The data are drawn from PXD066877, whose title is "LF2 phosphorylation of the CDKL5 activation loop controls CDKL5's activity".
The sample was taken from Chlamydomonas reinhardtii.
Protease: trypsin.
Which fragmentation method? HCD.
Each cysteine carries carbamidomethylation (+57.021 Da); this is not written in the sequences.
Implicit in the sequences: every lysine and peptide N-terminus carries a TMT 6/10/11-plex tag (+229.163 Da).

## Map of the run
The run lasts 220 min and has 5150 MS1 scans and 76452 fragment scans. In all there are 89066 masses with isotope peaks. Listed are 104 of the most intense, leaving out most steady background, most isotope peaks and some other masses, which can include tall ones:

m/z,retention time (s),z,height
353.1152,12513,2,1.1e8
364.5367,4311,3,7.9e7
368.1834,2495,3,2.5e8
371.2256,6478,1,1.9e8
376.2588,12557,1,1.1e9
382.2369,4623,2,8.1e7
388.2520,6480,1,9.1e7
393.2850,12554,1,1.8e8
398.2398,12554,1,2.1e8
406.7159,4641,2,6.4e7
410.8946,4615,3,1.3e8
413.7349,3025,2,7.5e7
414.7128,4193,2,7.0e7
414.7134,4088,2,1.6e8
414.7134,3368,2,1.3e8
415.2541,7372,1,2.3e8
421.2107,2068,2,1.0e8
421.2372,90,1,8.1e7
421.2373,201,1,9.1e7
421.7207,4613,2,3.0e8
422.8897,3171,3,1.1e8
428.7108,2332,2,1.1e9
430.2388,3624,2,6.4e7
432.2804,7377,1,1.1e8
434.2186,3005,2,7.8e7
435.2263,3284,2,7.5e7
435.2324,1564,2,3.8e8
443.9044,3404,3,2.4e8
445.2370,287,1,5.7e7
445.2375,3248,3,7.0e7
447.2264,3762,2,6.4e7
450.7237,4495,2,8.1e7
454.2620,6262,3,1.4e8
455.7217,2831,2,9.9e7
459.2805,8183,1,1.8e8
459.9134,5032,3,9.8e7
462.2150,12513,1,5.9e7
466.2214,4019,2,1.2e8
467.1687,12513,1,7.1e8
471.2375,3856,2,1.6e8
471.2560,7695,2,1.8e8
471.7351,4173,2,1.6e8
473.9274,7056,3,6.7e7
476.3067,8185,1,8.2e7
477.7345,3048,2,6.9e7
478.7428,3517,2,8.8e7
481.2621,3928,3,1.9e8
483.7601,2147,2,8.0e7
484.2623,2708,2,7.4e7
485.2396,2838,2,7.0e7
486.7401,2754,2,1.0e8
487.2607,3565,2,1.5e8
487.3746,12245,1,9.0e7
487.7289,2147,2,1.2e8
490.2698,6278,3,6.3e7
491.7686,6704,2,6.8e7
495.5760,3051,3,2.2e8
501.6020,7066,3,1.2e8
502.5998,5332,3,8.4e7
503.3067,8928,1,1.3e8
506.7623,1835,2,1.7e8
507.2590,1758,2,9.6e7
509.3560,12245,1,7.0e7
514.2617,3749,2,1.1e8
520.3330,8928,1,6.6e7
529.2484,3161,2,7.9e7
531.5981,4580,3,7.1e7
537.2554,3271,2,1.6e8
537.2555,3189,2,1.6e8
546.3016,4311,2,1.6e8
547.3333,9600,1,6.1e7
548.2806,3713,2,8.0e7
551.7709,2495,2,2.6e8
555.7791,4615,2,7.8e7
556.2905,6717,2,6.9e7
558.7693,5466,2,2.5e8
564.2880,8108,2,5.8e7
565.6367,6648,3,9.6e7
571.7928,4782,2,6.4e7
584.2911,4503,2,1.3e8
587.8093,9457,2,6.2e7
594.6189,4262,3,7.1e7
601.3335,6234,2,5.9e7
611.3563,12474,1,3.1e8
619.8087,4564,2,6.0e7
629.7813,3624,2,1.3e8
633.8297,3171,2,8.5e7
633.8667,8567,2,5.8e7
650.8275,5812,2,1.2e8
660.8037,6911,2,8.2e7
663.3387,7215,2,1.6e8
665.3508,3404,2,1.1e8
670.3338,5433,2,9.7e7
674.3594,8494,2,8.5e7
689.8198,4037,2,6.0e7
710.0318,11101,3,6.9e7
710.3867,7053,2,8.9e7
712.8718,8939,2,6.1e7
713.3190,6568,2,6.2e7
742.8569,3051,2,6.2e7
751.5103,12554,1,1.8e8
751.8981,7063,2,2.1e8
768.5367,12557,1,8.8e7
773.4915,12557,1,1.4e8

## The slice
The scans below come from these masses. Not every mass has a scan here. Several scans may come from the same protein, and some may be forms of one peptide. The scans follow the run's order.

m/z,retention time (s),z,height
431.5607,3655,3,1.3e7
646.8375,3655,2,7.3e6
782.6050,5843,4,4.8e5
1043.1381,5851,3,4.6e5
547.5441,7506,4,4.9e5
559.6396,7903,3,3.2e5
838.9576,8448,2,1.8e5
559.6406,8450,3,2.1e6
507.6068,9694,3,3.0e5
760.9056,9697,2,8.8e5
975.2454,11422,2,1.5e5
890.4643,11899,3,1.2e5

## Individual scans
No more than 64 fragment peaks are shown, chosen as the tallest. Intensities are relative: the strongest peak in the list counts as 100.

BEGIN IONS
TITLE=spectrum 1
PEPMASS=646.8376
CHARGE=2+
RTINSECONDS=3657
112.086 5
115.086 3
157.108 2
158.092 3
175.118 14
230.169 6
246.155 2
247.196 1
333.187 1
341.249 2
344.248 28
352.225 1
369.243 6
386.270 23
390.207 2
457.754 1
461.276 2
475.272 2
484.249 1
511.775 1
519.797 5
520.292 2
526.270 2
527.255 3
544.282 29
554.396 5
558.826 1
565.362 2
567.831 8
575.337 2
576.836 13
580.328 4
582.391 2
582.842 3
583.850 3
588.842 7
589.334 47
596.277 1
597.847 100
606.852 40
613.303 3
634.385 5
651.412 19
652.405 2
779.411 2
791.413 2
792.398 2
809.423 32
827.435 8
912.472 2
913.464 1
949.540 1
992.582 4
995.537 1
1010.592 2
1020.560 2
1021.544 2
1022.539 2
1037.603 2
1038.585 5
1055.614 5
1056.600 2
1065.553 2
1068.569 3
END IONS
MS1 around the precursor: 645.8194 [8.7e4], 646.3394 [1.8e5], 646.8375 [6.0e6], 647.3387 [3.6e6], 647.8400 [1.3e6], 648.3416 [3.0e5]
Ions assigned:
- y1 +R, 175.118
- y2 +A, 246.155
- y3 +S, 333.187
- y4 +G, 390.207
- y6 +PG, 544.282
- b1 +R, 386.270
- b3 +PV, 582.391
- y1-18, 157.108
- y1-17, 158.092
- y6-18, 526.270
- y6-17, 527.255
- y7-98, 613.303
- y9-98, 809.423
- b3-17, 565.362
- b4-98, 651.412
- b8-98, 949.540
- b8-98^2+, 475.272
- a3, 554.396
- precursor-98^2+, 597.847
- imm R-17, 112.086
- cleaved tag, 230.169
Proposed sequence: RPVS(+79.97)PGGSAR, 99%
From: AAA+ ATPase domain-containing protein (CHLRE_06g297850v5, A0A2K3DQQ4)

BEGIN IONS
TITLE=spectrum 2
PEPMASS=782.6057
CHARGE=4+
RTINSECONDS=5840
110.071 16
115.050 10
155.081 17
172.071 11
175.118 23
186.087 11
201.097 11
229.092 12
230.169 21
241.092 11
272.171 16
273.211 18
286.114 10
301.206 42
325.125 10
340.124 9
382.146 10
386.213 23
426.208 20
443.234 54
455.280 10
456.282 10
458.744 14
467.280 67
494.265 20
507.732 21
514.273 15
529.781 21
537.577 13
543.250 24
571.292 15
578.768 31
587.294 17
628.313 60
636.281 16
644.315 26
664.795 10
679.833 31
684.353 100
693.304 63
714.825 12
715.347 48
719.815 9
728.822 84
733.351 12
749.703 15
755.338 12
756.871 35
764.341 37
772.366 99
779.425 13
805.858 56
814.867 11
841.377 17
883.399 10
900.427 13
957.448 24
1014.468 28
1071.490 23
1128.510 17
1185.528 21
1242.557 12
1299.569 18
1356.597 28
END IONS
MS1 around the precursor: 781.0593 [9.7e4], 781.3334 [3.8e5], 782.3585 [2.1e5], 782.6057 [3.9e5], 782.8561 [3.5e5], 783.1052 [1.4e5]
Ions assigned:
- y1 +R, 175.118
- y3 +PN, 386.213
- y4 +G, 443.234
- y5 +A, 514.273
- y6 +G, 571.292
- y7 +G, 628.313
- y8 +S, 715.347
- y9 +G, 772.366
- y10 +Q, 900.427
- y11 +G, 957.448
- y13 +GG, 1071.490
- y14 +G, 1128.510
- y15 +G, 1185.528
- y16 +G, 1242.557
- y17 +G, 1299.569
- y18 +G, 1356.597
- b1 +A, 301.206
- b5, 733.351
- b8^2+ +GSH, 507.732
- b9^2+ +A, 543.250
- b10^2+ +A, 578.768
- b11^2+ +N(+0.98), 636.281
- b12^2+ +G, 664.795
- b13^2+ +G, 693.304
- b14^2+ +A, 728.822
- b15^2+ +A, 764.341
- b16^2+ +T, 814.867
- y4-17, 426.208
- y9-17, 755.338
- y10-17, 883.399
- b3-98, 467.280
- b7-98, 779.425
- b8-98^2+, 458.744
- b9-98^2+, 494.265
- b10-98^2+, 529.781
- b11-98^2+, 587.294
- b13-98^2+, 644.315
- b14-98^2+, 679.833
- b14-18^2+, 719.815
- b16-18^2+, 805.858
- b17-18^2+, 841.377
- a1, 273.211
- int GG, 115.050
- int GP, 155.081
- int GGG, 172.071
- int GQ, 186.087
- int GGGG, 229.092
- imm H, 110.071
- cleaved tag, 230.169
Proposed sequence: APS(+79.97)PAGSHAAN(+0.98)GGAATAAGGGGGGGGQGSGGAGPNR with an M+1 precursor, 90%
From: AAA+ ATPase domain-containing protein (CHLRE_06g297850v5, A0A2K3DQQ4)

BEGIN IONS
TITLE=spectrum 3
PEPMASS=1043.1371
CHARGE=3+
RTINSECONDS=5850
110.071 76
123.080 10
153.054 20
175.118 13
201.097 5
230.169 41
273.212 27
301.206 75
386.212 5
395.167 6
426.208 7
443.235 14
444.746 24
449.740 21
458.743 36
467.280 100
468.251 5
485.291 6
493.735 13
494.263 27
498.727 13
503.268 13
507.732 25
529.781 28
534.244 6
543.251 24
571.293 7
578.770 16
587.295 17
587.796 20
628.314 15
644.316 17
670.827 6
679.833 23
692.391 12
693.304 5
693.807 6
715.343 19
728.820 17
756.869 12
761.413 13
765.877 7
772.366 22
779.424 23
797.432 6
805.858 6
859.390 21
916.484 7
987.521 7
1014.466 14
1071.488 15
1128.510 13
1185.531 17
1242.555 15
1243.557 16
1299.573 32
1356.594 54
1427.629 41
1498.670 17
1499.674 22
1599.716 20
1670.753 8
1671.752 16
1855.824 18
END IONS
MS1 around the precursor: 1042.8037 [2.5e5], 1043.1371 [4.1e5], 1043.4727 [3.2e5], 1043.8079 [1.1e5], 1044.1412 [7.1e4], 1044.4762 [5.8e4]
Ions assigned:
- y1 +R, 175.118
- y3 +PN, 386.212
- y4 +G, 443.235
- y6 +GA, 571.293
- y7 +G, 628.314
- y8 +S, 715.343
- y9 +G, 772.366
- y13, 1071.488
- y14 +G, 1128.510
- y15 +G, 1185.531
- y16 +G, 1242.555
- y17 +G, 1299.573
- y18 +G, 1356.594
- y19 +A, 1427.629
- y20 +A, 1498.670
- y21 +T, 1599.716
- y22 +A, 1670.753
- y25 +GGA, 1855.824
- b1 +A, 301.206
- b3 +PS, 485.291
- b8, 1014.466
- b8^2+, 507.732
- b9^2+ +A, 543.251
- b10^2+ +A, 578.770
- b13^2+ +N(+0.98)GG, 693.304
- b14^2+ +A, 728.820
- y4-17, 426.208
- b3-18, 467.280
- b6-18, 692.391
- b7-98, 779.424
- b7-18, 859.390
- b8-98, 916.484
- b8-98^2+, 458.743
- b8-18^2+, 498.727
- b9-98, 987.521
- b9-98^2+, 494.263
- b9-18^2+, 534.244
- b10-98^2+, 529.781
- b11-98^2+, 587.295
- b13-98^2+, 644.316
- b14-98^2+, 679.833
- b16-98^2+, 765.877
- b16-18^2+, 805.858
- a1, 273.212
- int HAAN(+0.98), 395.167
- imm H, 110.071
- cleaved tag, 230.169
- b11-98^2+ iso1, 587.796
- b13^2+ iso1, 693.807
- y16 iso1, 1243.557
- y20 iso1, 1499.674
- y22 iso1, 1671.752
Proposed sequence: APSPAGS(+79.97)HAAN(+0.98)GGAATAAGGGGGGGGQGSGGAGPNR with an M+1 precursor, 90%
From: AAA+ ATPase domain-containing protein (CHLRE_06g297850v5, A0A2K3DQQ4)

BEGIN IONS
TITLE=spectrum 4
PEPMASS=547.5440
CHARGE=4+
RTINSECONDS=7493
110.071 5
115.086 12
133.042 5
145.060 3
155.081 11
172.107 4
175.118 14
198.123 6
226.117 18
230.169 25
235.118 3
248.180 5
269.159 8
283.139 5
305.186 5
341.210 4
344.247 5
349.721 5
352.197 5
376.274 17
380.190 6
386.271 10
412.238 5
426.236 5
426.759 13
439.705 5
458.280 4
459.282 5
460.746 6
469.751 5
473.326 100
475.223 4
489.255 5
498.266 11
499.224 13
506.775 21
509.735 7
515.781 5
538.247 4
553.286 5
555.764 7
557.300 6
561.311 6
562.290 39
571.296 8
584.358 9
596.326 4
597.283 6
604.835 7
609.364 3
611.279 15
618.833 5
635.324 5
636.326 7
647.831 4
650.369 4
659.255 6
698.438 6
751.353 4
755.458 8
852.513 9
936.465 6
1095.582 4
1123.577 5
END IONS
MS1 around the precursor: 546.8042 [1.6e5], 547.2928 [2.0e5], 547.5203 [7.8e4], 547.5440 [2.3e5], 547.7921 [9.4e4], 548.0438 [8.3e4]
Ions assigned:
- y1 +K, 376.274
- y2 +P, 473.326
- y4 +PQ, 698.438
- y4^2+, 349.721
- y5 +G, 755.458
- y6 +P, 852.513
- y6^2+, 426.759
- b1 +R, 386.271
- b7^2+, 439.705
- b8^2+ +A, 475.223
- b11^2+ +SGQ, 611.279
- y3-17, 584.358
- y4-17^2+, 341.210
- b4-98, 609.364
- b4-98^2+, 305.186
- b8-98^2+, 426.236
- b9-98^2+, 469.751
- b9-18^2+, 509.735
- b10-98^2+, 498.266
- b10-18^2+, 538.247
- b11-98, 1123.577
- b11-98^2+, 562.290
- b12-98^2+, 618.833
- int SG, 145.060
- int PG, 155.081
- int PQ-28, 198.123
- int PQ, 226.117
- int GPQ, 283.139
- int PGPQ, 380.190
- cleaved tag, 230.169
Proposed sequence: RPGS(+79.97)GGGASGQLPGPQPK with an M+1 precursor, 99%
From: AAA+ ATPase domain-containing protein (CHLRE_06g297850v5, A0A2K3DQQ4)

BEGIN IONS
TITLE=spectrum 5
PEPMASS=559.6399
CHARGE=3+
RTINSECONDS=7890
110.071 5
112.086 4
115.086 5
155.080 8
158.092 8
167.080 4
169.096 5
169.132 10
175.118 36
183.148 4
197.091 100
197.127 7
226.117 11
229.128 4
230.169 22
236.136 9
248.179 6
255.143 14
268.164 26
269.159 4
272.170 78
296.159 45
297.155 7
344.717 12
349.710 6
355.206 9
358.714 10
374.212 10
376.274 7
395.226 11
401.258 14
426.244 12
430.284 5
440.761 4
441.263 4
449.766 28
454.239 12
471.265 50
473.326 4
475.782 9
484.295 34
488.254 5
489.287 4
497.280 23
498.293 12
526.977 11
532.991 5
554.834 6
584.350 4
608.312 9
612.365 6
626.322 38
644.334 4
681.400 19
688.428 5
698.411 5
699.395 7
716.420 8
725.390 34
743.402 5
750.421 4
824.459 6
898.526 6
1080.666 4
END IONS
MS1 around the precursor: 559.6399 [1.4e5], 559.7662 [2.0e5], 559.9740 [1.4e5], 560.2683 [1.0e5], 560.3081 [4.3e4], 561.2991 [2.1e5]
Ions assigned:
- y1 +R, 175.118
- y4 +GAA, 374.212
- y5 +P, 471.265
- y5^2+, 236.136
- y6 +L, 584.350
- y7 +P, 681.400
- b5, 716.420
- b5^2+, 358.714
- y1-17, 158.092
- y2-17, 229.128
- y5-17, 454.239
- y8-98, 750.421
- b4-17, 612.365
- b5-18, 698.411
- b5-17, 699.395
- b5-18^2+, 349.710
- b7-98, 898.526
- b7-98^2+, 449.766
- b8-98^2+, 498.293
- b9-98^2+, 554.834
- a5, 688.428
- precursor-98^3+, 526.977
- int PGA, 226.117
- int LPG, 268.164
- int PGAA, 297.155
- imm R-17, 112.086
- cleaved tag, 230.169
Proposed sequence: RVSGSIS(+79.97)PLPGAAR, 99%
From: AAA+ ATPase domain-containing protein (CHLRE_06g297850v5, A0A2K3DQQ4)

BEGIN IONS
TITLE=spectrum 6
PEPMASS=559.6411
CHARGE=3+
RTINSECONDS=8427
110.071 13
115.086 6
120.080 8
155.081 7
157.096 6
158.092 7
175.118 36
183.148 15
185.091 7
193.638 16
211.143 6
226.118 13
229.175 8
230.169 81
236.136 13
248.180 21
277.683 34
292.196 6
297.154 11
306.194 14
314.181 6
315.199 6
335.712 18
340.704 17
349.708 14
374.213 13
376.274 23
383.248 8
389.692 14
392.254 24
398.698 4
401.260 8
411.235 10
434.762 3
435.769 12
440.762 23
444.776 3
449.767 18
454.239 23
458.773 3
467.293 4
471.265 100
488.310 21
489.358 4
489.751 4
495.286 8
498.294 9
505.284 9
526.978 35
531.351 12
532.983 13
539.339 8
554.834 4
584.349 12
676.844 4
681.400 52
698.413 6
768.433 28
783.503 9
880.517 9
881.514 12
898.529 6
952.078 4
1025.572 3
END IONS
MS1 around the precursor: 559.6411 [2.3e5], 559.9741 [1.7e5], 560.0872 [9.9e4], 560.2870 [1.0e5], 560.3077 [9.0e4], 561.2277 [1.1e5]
Same precursor as scan 5, but 9 min later. A modification may sit on another residue here, which would move the fragments between the two sites. The peaks in common include scan 5's y1, y4, y5, y5^2+, y6 and y7.
Ions assigned:
- y1 +R, 175.118
- y4 +GAA, 374.213
- y5 +P, 471.265
- y5^2+, 236.136
- y6 +L, 584.349
- y7 +P, 681.400
- y8 +S, 768.433
- y9 +I, 881.514
- y11 +GS, 1025.572
- b1^2+ +R, 193.638
- b5^2+, 398.698
- y1-17, 158.092
- y5-17, 454.239
- b3-98^2+, 277.683
- b4-98^2+, 306.194
- b5-98, 698.413
- b5-98^2+, 349.708
- b5-18^2+, 389.692
- b7-98, 898.529
- b7-98^2+, 449.767
- b7-18^2+, 489.751
- b8-98^2+, 498.294
- b9-98^2+, 554.834
- precursor-98^3+, 526.978
- int PG, 155.081
- int SP-28, 157.096
- int PL-28, 183.148
- int SP, 185.091
- int PL, 211.143
- int PGA, 226.118
- int PGAA, 297.154
- cleaved tag, 230.169
Proposed sequence: RVS(+79.97)GSISPLPGAAR, 95%
From: AAA+ ATPase domain-containing protein (CHLRE_06g297850v5, A0A2K3DQQ4)

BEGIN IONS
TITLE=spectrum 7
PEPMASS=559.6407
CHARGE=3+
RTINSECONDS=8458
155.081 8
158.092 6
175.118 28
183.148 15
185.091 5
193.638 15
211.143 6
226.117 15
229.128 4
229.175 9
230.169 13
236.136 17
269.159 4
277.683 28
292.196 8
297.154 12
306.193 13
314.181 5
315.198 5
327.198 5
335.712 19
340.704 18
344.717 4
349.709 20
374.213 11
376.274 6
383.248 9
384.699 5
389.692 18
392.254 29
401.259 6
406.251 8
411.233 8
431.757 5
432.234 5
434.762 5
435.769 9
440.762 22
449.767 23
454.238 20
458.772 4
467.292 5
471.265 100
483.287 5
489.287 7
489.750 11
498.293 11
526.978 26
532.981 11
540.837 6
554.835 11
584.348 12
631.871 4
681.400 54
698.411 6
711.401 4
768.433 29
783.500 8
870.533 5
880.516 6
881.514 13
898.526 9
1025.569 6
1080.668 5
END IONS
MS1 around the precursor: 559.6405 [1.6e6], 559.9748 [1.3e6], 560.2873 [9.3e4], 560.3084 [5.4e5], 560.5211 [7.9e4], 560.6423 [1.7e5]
The same precursor as scan 6. Recurring here: scan 6's y4, y5, y5^2+, y6, y7, y8, y9 and y11.
Ions assigned:
- y1 +R, 175.118
- y4 +GAA, 374.213
- y5 +P, 471.265
- y5^2+, 236.136
- y6 +L, 584.348
- y7 +P, 681.400
- y8 +S, 768.433
- y9 +I, 881.514
- y11 +GS, 1025.569
- b1^2+ +R, 193.638
- y1-17, 158.092
- y2-17, 229.128
- y5-17, 454.238
- b3-98^2+, 277.683
- b4-98^2+, 306.193
- b5-98, 698.411
- b5-98^2+, 349.709
- b5-18^2+, 389.692
- b6-98^2+, 406.251
- b7-98, 898.526
- b7-98^2+, 449.767
- b7-18^2+, 489.750
- b8-98^2+, 498.293
- b9-98^2+, 554.835
- b11-98^2+, 631.871
- precursor-98^3+, 526.978
- int PG, 155.081
- int PL-28, 183.148
- int SP, 185.091
- int PL, 211.143
- int PGA, 226.117
- int PGAA, 297.154
- cleaved tag, 230.169
Proposed sequence: RVS(+79.97)GSISPLPGAAR, 98%
From: AAA+ ATPase domain-containing protein (CHLRE_06g297850v5, A0A2K3DQQ4)

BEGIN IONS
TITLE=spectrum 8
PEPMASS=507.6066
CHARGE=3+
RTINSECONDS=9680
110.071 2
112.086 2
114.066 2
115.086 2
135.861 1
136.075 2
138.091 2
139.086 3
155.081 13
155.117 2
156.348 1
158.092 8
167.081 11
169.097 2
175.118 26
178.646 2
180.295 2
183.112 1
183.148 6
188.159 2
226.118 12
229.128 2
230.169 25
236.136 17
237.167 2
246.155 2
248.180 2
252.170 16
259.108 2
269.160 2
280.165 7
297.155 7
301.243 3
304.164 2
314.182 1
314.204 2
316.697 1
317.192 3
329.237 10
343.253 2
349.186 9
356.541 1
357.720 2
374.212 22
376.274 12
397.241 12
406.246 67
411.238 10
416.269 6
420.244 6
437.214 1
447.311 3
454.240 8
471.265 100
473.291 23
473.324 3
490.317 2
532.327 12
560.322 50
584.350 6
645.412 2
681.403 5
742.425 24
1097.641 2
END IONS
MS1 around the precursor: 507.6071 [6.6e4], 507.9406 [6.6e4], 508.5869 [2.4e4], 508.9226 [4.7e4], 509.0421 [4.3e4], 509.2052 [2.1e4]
Against scan 5, this peptide measures about 156.10 Da lighter. Shared peaks include scan 5's y1, y4, y5, y5^2+, y6 and y7. Shifted by that mass: scan 5's b5 to 560.322 (b4 here).
Ions assigned:
- y1 +R, 175.118
- y2 +A, 246.155
- y3 +A, 317.192
- y4 +G, 374.212
- y5 +P, 471.265
- y5^2+, 236.136
- y6 +L, 584.350
- y7 +P, 681.403
- b1 +V, 329.237
- b2 +S, 416.269
- b3 +G, 473.291
- b4 +S, 560.322
- y1-17, 158.092
- y2-17, 229.128
- y5-17, 454.240
- b6-98, 742.425
- a1, 301.243
- a4, 532.327
- int PG, 155.081
- int PGA, 226.118
- int PGAA, 297.155
- imm R-17, 112.086
- cleaved tag, 230.169
Proposed sequence: VSGSIS(+79.97)PLPGAAR, 99%
From: AAA+ ATPase domain-containing protein (CHLRE_06g297850v5, A0A2K3DQQ4)

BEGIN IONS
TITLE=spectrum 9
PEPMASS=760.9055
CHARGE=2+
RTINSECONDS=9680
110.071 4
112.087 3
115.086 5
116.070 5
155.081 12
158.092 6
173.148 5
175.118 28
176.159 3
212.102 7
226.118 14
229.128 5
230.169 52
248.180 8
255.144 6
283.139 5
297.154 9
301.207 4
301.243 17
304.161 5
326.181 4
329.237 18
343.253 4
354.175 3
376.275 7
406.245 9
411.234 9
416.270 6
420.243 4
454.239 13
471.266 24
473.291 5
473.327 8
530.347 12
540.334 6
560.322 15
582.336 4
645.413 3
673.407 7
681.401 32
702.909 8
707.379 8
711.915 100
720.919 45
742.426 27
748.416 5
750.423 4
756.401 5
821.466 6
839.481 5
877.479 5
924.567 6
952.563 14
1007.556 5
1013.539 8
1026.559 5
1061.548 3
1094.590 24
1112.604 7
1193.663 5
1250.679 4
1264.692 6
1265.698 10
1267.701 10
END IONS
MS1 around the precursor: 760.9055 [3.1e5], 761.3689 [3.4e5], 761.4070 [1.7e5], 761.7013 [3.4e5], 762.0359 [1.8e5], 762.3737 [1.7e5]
Same neutral mass as scan 8, in a different charge state and at about the same time. Recurring here: scan 8's b1, b2, b3, b4, y1, y5 and y7.
Ions assigned:
- y1 +R, 175.118
- y5, 471.266
- y7 +PL, 681.401
- b1 +V, 329.237
- b2 +S, 416.270
- b3 +G, 473.291
- b4 +S, 560.322
- b5 +I, 673.407
- y1-17, 158.092
- y2-17, 229.128
- y5-17, 454.239
- y8-98, 750.423
- y11-98, 1007.556
- y12-98, 1094.590
- b6-98, 742.426
- b7-98, 839.481
- b8-98, 952.563
- a1, 301.243
- a5, 645.413
- precursor-98^2+, 711.915
- int PG, 155.081
- int PGA, 226.118
- int PGAA, 297.154
- imm R-17, 112.087
- cleaved tag, 230.169
Proposed sequence: VSGSIS(+79.97)PLPGAAR, 99%
From: AAA+ ATPase domain-containing protein (CHLRE_06g297850v5, A0A2K3DQQ4)

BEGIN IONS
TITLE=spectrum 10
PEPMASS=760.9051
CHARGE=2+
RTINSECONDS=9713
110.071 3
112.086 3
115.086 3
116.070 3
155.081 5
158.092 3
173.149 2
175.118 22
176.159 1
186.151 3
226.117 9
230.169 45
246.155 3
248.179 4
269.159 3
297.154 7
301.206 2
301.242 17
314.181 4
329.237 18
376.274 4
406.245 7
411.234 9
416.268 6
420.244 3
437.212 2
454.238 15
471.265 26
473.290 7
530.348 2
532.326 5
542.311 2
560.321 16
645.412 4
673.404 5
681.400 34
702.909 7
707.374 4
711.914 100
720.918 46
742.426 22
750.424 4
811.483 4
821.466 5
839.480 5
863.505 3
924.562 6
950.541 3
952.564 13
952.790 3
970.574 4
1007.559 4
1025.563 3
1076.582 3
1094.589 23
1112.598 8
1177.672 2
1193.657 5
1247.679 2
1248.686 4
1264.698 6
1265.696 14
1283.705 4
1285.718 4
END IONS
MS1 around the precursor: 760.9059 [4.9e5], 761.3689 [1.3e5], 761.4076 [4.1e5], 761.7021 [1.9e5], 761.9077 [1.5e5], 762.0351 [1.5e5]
Same precursor as scan 9. The peaks in common include scan 9's b1, b2, b3, b4, b5, y1, y5 and y7.
Ions assigned:
- y1 +R, 175.118
- y2 +A, 246.155
- y5 +PGA, 471.265
- y7 +PL, 681.400
- b1 +V, 329.237
- b2 +S, 416.268
- b3 +G, 473.290
- b4 +S, 560.321
- b5 +I, 673.404
- y1-17, 158.092
- y5-17, 454.238
- y8-98, 750.424
- y9-98, 863.505
- y10-98, 950.541
- y11-98, 1007.559
- y12-98, 1094.589
- b4-18, 542.311
- b6-98, 742.426
- b7-98, 839.480
- b8-98, 952.564
- b11-98, 1177.672
- a1, 301.242
- a4, 532.326
- a5, 645.412
- precursor-98^2+, 711.914
- int PG, 155.081
- int PGA, 226.117
- int PGAA, 297.154
- imm R-17, 112.086
- cleaved tag, 230.169
Proposed sequence: VSGSIS(+79.97)PLPGAAR, 99%
From: AAA+ ATPase domain-containing protein (CHLRE_06g297850v5, A0A2K3DQQ4)

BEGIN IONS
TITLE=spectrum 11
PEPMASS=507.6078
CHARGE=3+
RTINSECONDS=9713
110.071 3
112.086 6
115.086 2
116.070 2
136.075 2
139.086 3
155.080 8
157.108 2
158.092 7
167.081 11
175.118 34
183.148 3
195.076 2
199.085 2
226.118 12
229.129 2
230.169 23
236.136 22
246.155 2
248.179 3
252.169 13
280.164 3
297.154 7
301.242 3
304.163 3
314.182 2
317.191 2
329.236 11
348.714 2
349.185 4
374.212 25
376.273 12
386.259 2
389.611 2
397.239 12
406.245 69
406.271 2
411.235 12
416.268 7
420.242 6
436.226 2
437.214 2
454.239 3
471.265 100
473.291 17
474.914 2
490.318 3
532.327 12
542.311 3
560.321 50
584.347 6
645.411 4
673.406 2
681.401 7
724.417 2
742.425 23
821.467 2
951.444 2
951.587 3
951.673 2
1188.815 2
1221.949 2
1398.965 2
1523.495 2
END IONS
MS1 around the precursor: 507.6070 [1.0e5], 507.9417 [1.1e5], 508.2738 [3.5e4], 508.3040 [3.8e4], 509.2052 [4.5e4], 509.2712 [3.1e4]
The same precursor as scan 8. The peaks in common include that scan's y1, y2, y3, y4, y5, y5^2+, y6 and y7.
Ions assigned:
- y1 +R, 175.118
- y2 +A, 246.155
- y3 +A, 317.191
- y4 +G, 374.212
- y5 +P, 471.265
- y5^2+, 236.136
- y6 +L, 584.347
- y7 +P, 681.401
- b1 +V, 329.236
- b2 +S, 416.268
- b3 +G, 473.291
- b4 +S, 560.321
- b5 +I, 673.406
- y1-18, 157.108
- y1-17, 158.092
- y2-17, 229.129
- y5-17, 454.239
- b4-18, 542.311
- b6-98, 742.425
- a1, 301.242
- a4, 532.327
- a5, 645.411
- int PG, 155.080
- int PGA, 226.118
- int PGAA, 297.154
- imm R-17, 112.086
- cleaved tag, 230.169
Proposed sequence: VSGSIS(+79.97)PLPGAAR, 99%
From: AAA+ ATPase domain-containing protein (CHLRE_06g297850v5, A0A2K3DQQ4)

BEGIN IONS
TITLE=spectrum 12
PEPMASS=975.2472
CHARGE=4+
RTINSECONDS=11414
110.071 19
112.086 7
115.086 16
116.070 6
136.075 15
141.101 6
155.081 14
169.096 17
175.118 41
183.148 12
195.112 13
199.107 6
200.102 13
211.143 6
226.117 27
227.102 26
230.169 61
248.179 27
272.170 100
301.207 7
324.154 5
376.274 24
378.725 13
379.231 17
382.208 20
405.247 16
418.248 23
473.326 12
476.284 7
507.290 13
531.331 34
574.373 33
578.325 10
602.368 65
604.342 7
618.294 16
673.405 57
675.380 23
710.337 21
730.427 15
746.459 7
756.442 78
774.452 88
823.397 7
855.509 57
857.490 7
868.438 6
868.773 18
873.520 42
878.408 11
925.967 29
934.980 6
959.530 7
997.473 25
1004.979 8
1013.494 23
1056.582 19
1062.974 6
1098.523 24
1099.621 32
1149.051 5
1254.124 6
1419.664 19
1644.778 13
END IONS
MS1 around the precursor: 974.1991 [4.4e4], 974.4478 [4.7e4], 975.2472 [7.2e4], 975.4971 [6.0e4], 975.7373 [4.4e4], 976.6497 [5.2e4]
Ions assigned:
- y1 +R, 175.118
- y2 +P, 272.170
- b2 +ST, 418.248
- b3 +I, 531.331
- b4 +A, 602.368
- b5 +A, 673.405
- b6 +T, 774.452
- b7 +V, 873.520
- b9 +PE, 1099.621
- y13-98, 997.473
- y14-98, 1098.523
- y15-98^2+, 618.294
- y17-98, 1419.664
- y17-98^2+, 710.337
- y19-98, 1644.778
- y23-98^2+, 1013.494
- b6-18, 756.442
- b7-18, 855.509
- a4, 574.373
- a6, 746.459
- int AP-28, 141.101
- int PG, 155.081
- int AP, 169.096
- int PI-28, 183.148
- int PP, 195.112
- int PE-28, 199.107
- int AQ, 200.102
- int PI, 211.143
- int QP, 226.117
- int PE, 227.102
- int PEP, 324.154
- int PPIA, 379.231
- int PGVQ, 382.208
- int PPPI, 405.247
- int PPPIA, 476.284
- int PPIAQ, 507.290
- int PPIAQA, 578.325
- int PPPIAQ, 604.342
- imm H, 110.071
- imm R-17, 112.086
- cleaved tag, 230.169
Proposed sequence: STIAATVPEPPPIAQAPGVQPQPSHTGSGGGAGAAAS(+79.97)PR with an M+1 precursor, 75% / STIAATVPEPPPIAQAPGVQPQPSHTGS(+79.97)GGGAGAAASPR with an M+1 precursor, 15%
The fragments leave the site open.
From: AAA+ ATPase domain-containing protein (CHLRE_06g297850v5, A0A2K3DQQ4)

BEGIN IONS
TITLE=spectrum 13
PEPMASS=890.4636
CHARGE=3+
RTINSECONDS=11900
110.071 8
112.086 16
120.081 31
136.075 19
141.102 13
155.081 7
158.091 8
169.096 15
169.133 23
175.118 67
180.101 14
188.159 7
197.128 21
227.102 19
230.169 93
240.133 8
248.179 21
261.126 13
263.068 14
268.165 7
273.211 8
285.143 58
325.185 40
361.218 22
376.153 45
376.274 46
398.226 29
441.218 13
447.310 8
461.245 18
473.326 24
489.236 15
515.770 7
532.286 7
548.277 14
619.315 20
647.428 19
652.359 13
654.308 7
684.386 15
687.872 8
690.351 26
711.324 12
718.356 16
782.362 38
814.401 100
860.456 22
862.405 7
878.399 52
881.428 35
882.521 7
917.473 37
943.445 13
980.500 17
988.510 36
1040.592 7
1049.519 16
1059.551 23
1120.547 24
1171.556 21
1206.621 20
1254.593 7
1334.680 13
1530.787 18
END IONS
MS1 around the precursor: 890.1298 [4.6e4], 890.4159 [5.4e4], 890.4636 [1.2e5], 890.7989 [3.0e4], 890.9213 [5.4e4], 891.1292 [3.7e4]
Ions assigned:
- y1 +R, 175.118
- y5, 461.245
- y6 +S, 548.277
- y7 +A, 619.315
- y8 +A, 690.351
- y10 +GL, 860.456
- y11 +G, 917.473
- y12 +A, 988.510
- y13 +A, 1059.551
- y14 +F, 1206.621
- y17 +PVQ, 1530.787
- b4, 654.308
- b5 +G, 711.324
- b6 +A, 782.362
- b7 +V, 881.428
- b8 +V, 980.500
- b12, 1334.680
- y1-17, 158.091
- b6-98, 684.386
- b8-98, 882.521
- b9-18, 1049.519
- b10-98, 1040.592
- b10-18, 1120.547
- int APV, 268.165
- int PVQ, 325.185
- imm R-17, 112.086
- imm F, 120.081
- cleaved tag, 230.169
Proposed sequence: SS(+79.97)VAGAVVSAPVQFAAGGLAASGAASR with an M+1 precursor, 80% / S(+79.97)SVAGAVVSAPVQFAAGGLAASGAASR with an M+1 precursor, 15%
The fragments leave the site open.
From: AAA+ ATPase domain-containing protein (CHLRE_06g297850v5, A0A2K3DQQ4)

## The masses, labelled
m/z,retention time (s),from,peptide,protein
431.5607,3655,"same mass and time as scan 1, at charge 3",RPVS(+79.97)PGGSAR,AAA+ ATPase domain-containing protein (A0A2K3DQQ4)
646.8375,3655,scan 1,RPVS(+79.97)PGGSAR,AAA+ ATPase domain-containing protein (A0A2K3DQQ4)
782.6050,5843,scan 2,APS(+79.97)PAGSHAAN(+0.98)GGAATAAGGGGGGGGQGSGGAGPNR with an M+1 precursor,AAA+ ATPase domain-containing protein (A0A2K3DQQ4)
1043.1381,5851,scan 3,APSPAGS(+79.97)HAAN(+0.98)GGAATAAGGGGGGGGQGSGGAGPNR with an M+1 precursor,AAA+ ATPase domain-containing protein (A0A2K3DQQ4)
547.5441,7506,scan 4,RPGS(+79.97)GGGASGQLPGPQPK with an M+1 precursor,AAA+ ATPase domain-containing protein (A0A2K3DQQ4)
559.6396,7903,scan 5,RVSGSIS(+79.97)PLPGAAR,AAA+ ATPase domain-containing protein (A0A2K3DQQ4)
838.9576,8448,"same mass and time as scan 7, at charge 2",RVS(+79.97)GSISPLPGAAR,AAA+ ATPase domain-containing protein (A0A2K3DQQ4)
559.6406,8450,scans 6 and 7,RVS(+79.97)GSISPLPGAAR,AAA+ ATPase domain-containing protein (A0A2K3DQQ4)
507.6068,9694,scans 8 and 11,VSGSIS(+79.97)PLPGAAR,AAA+ ATPase domain-containing protein (A0A2K3DQQ4)
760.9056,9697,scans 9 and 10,VSGSIS(+79.97)PLPGAAR,AAA+ ATPase domain-containing protein (A0A2K3DQQ4)
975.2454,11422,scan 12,STIAATVPEPPPIAQAPGVQPQPSHTGSGGGAGAAAS(+79.97)PR with an M+1 precursor (site uncertain),AAA+ ATPase domain-containing protein (A0A2K3DQQ4)
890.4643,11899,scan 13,SS(+79.97)VAGAVVSAPVQFAAGGLAASGAASR with an M+1 precursor (site uncertain),AAA+ ATPase domain-containing protein (A0A2K3DQQ4)

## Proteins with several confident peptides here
- Scans 1, 2, 3, 4, 5, 6, 7, 8, 9, 10, 11, 12 and 13: 7 peptides of AAA+ ATPase domain-containing protein (CHLRE_06g297850v5, A0A2K3DQQ4). These scans cover residues 110-148, 295-335, 370-379, 433-468 and 1121-1138 of its 6150 residues.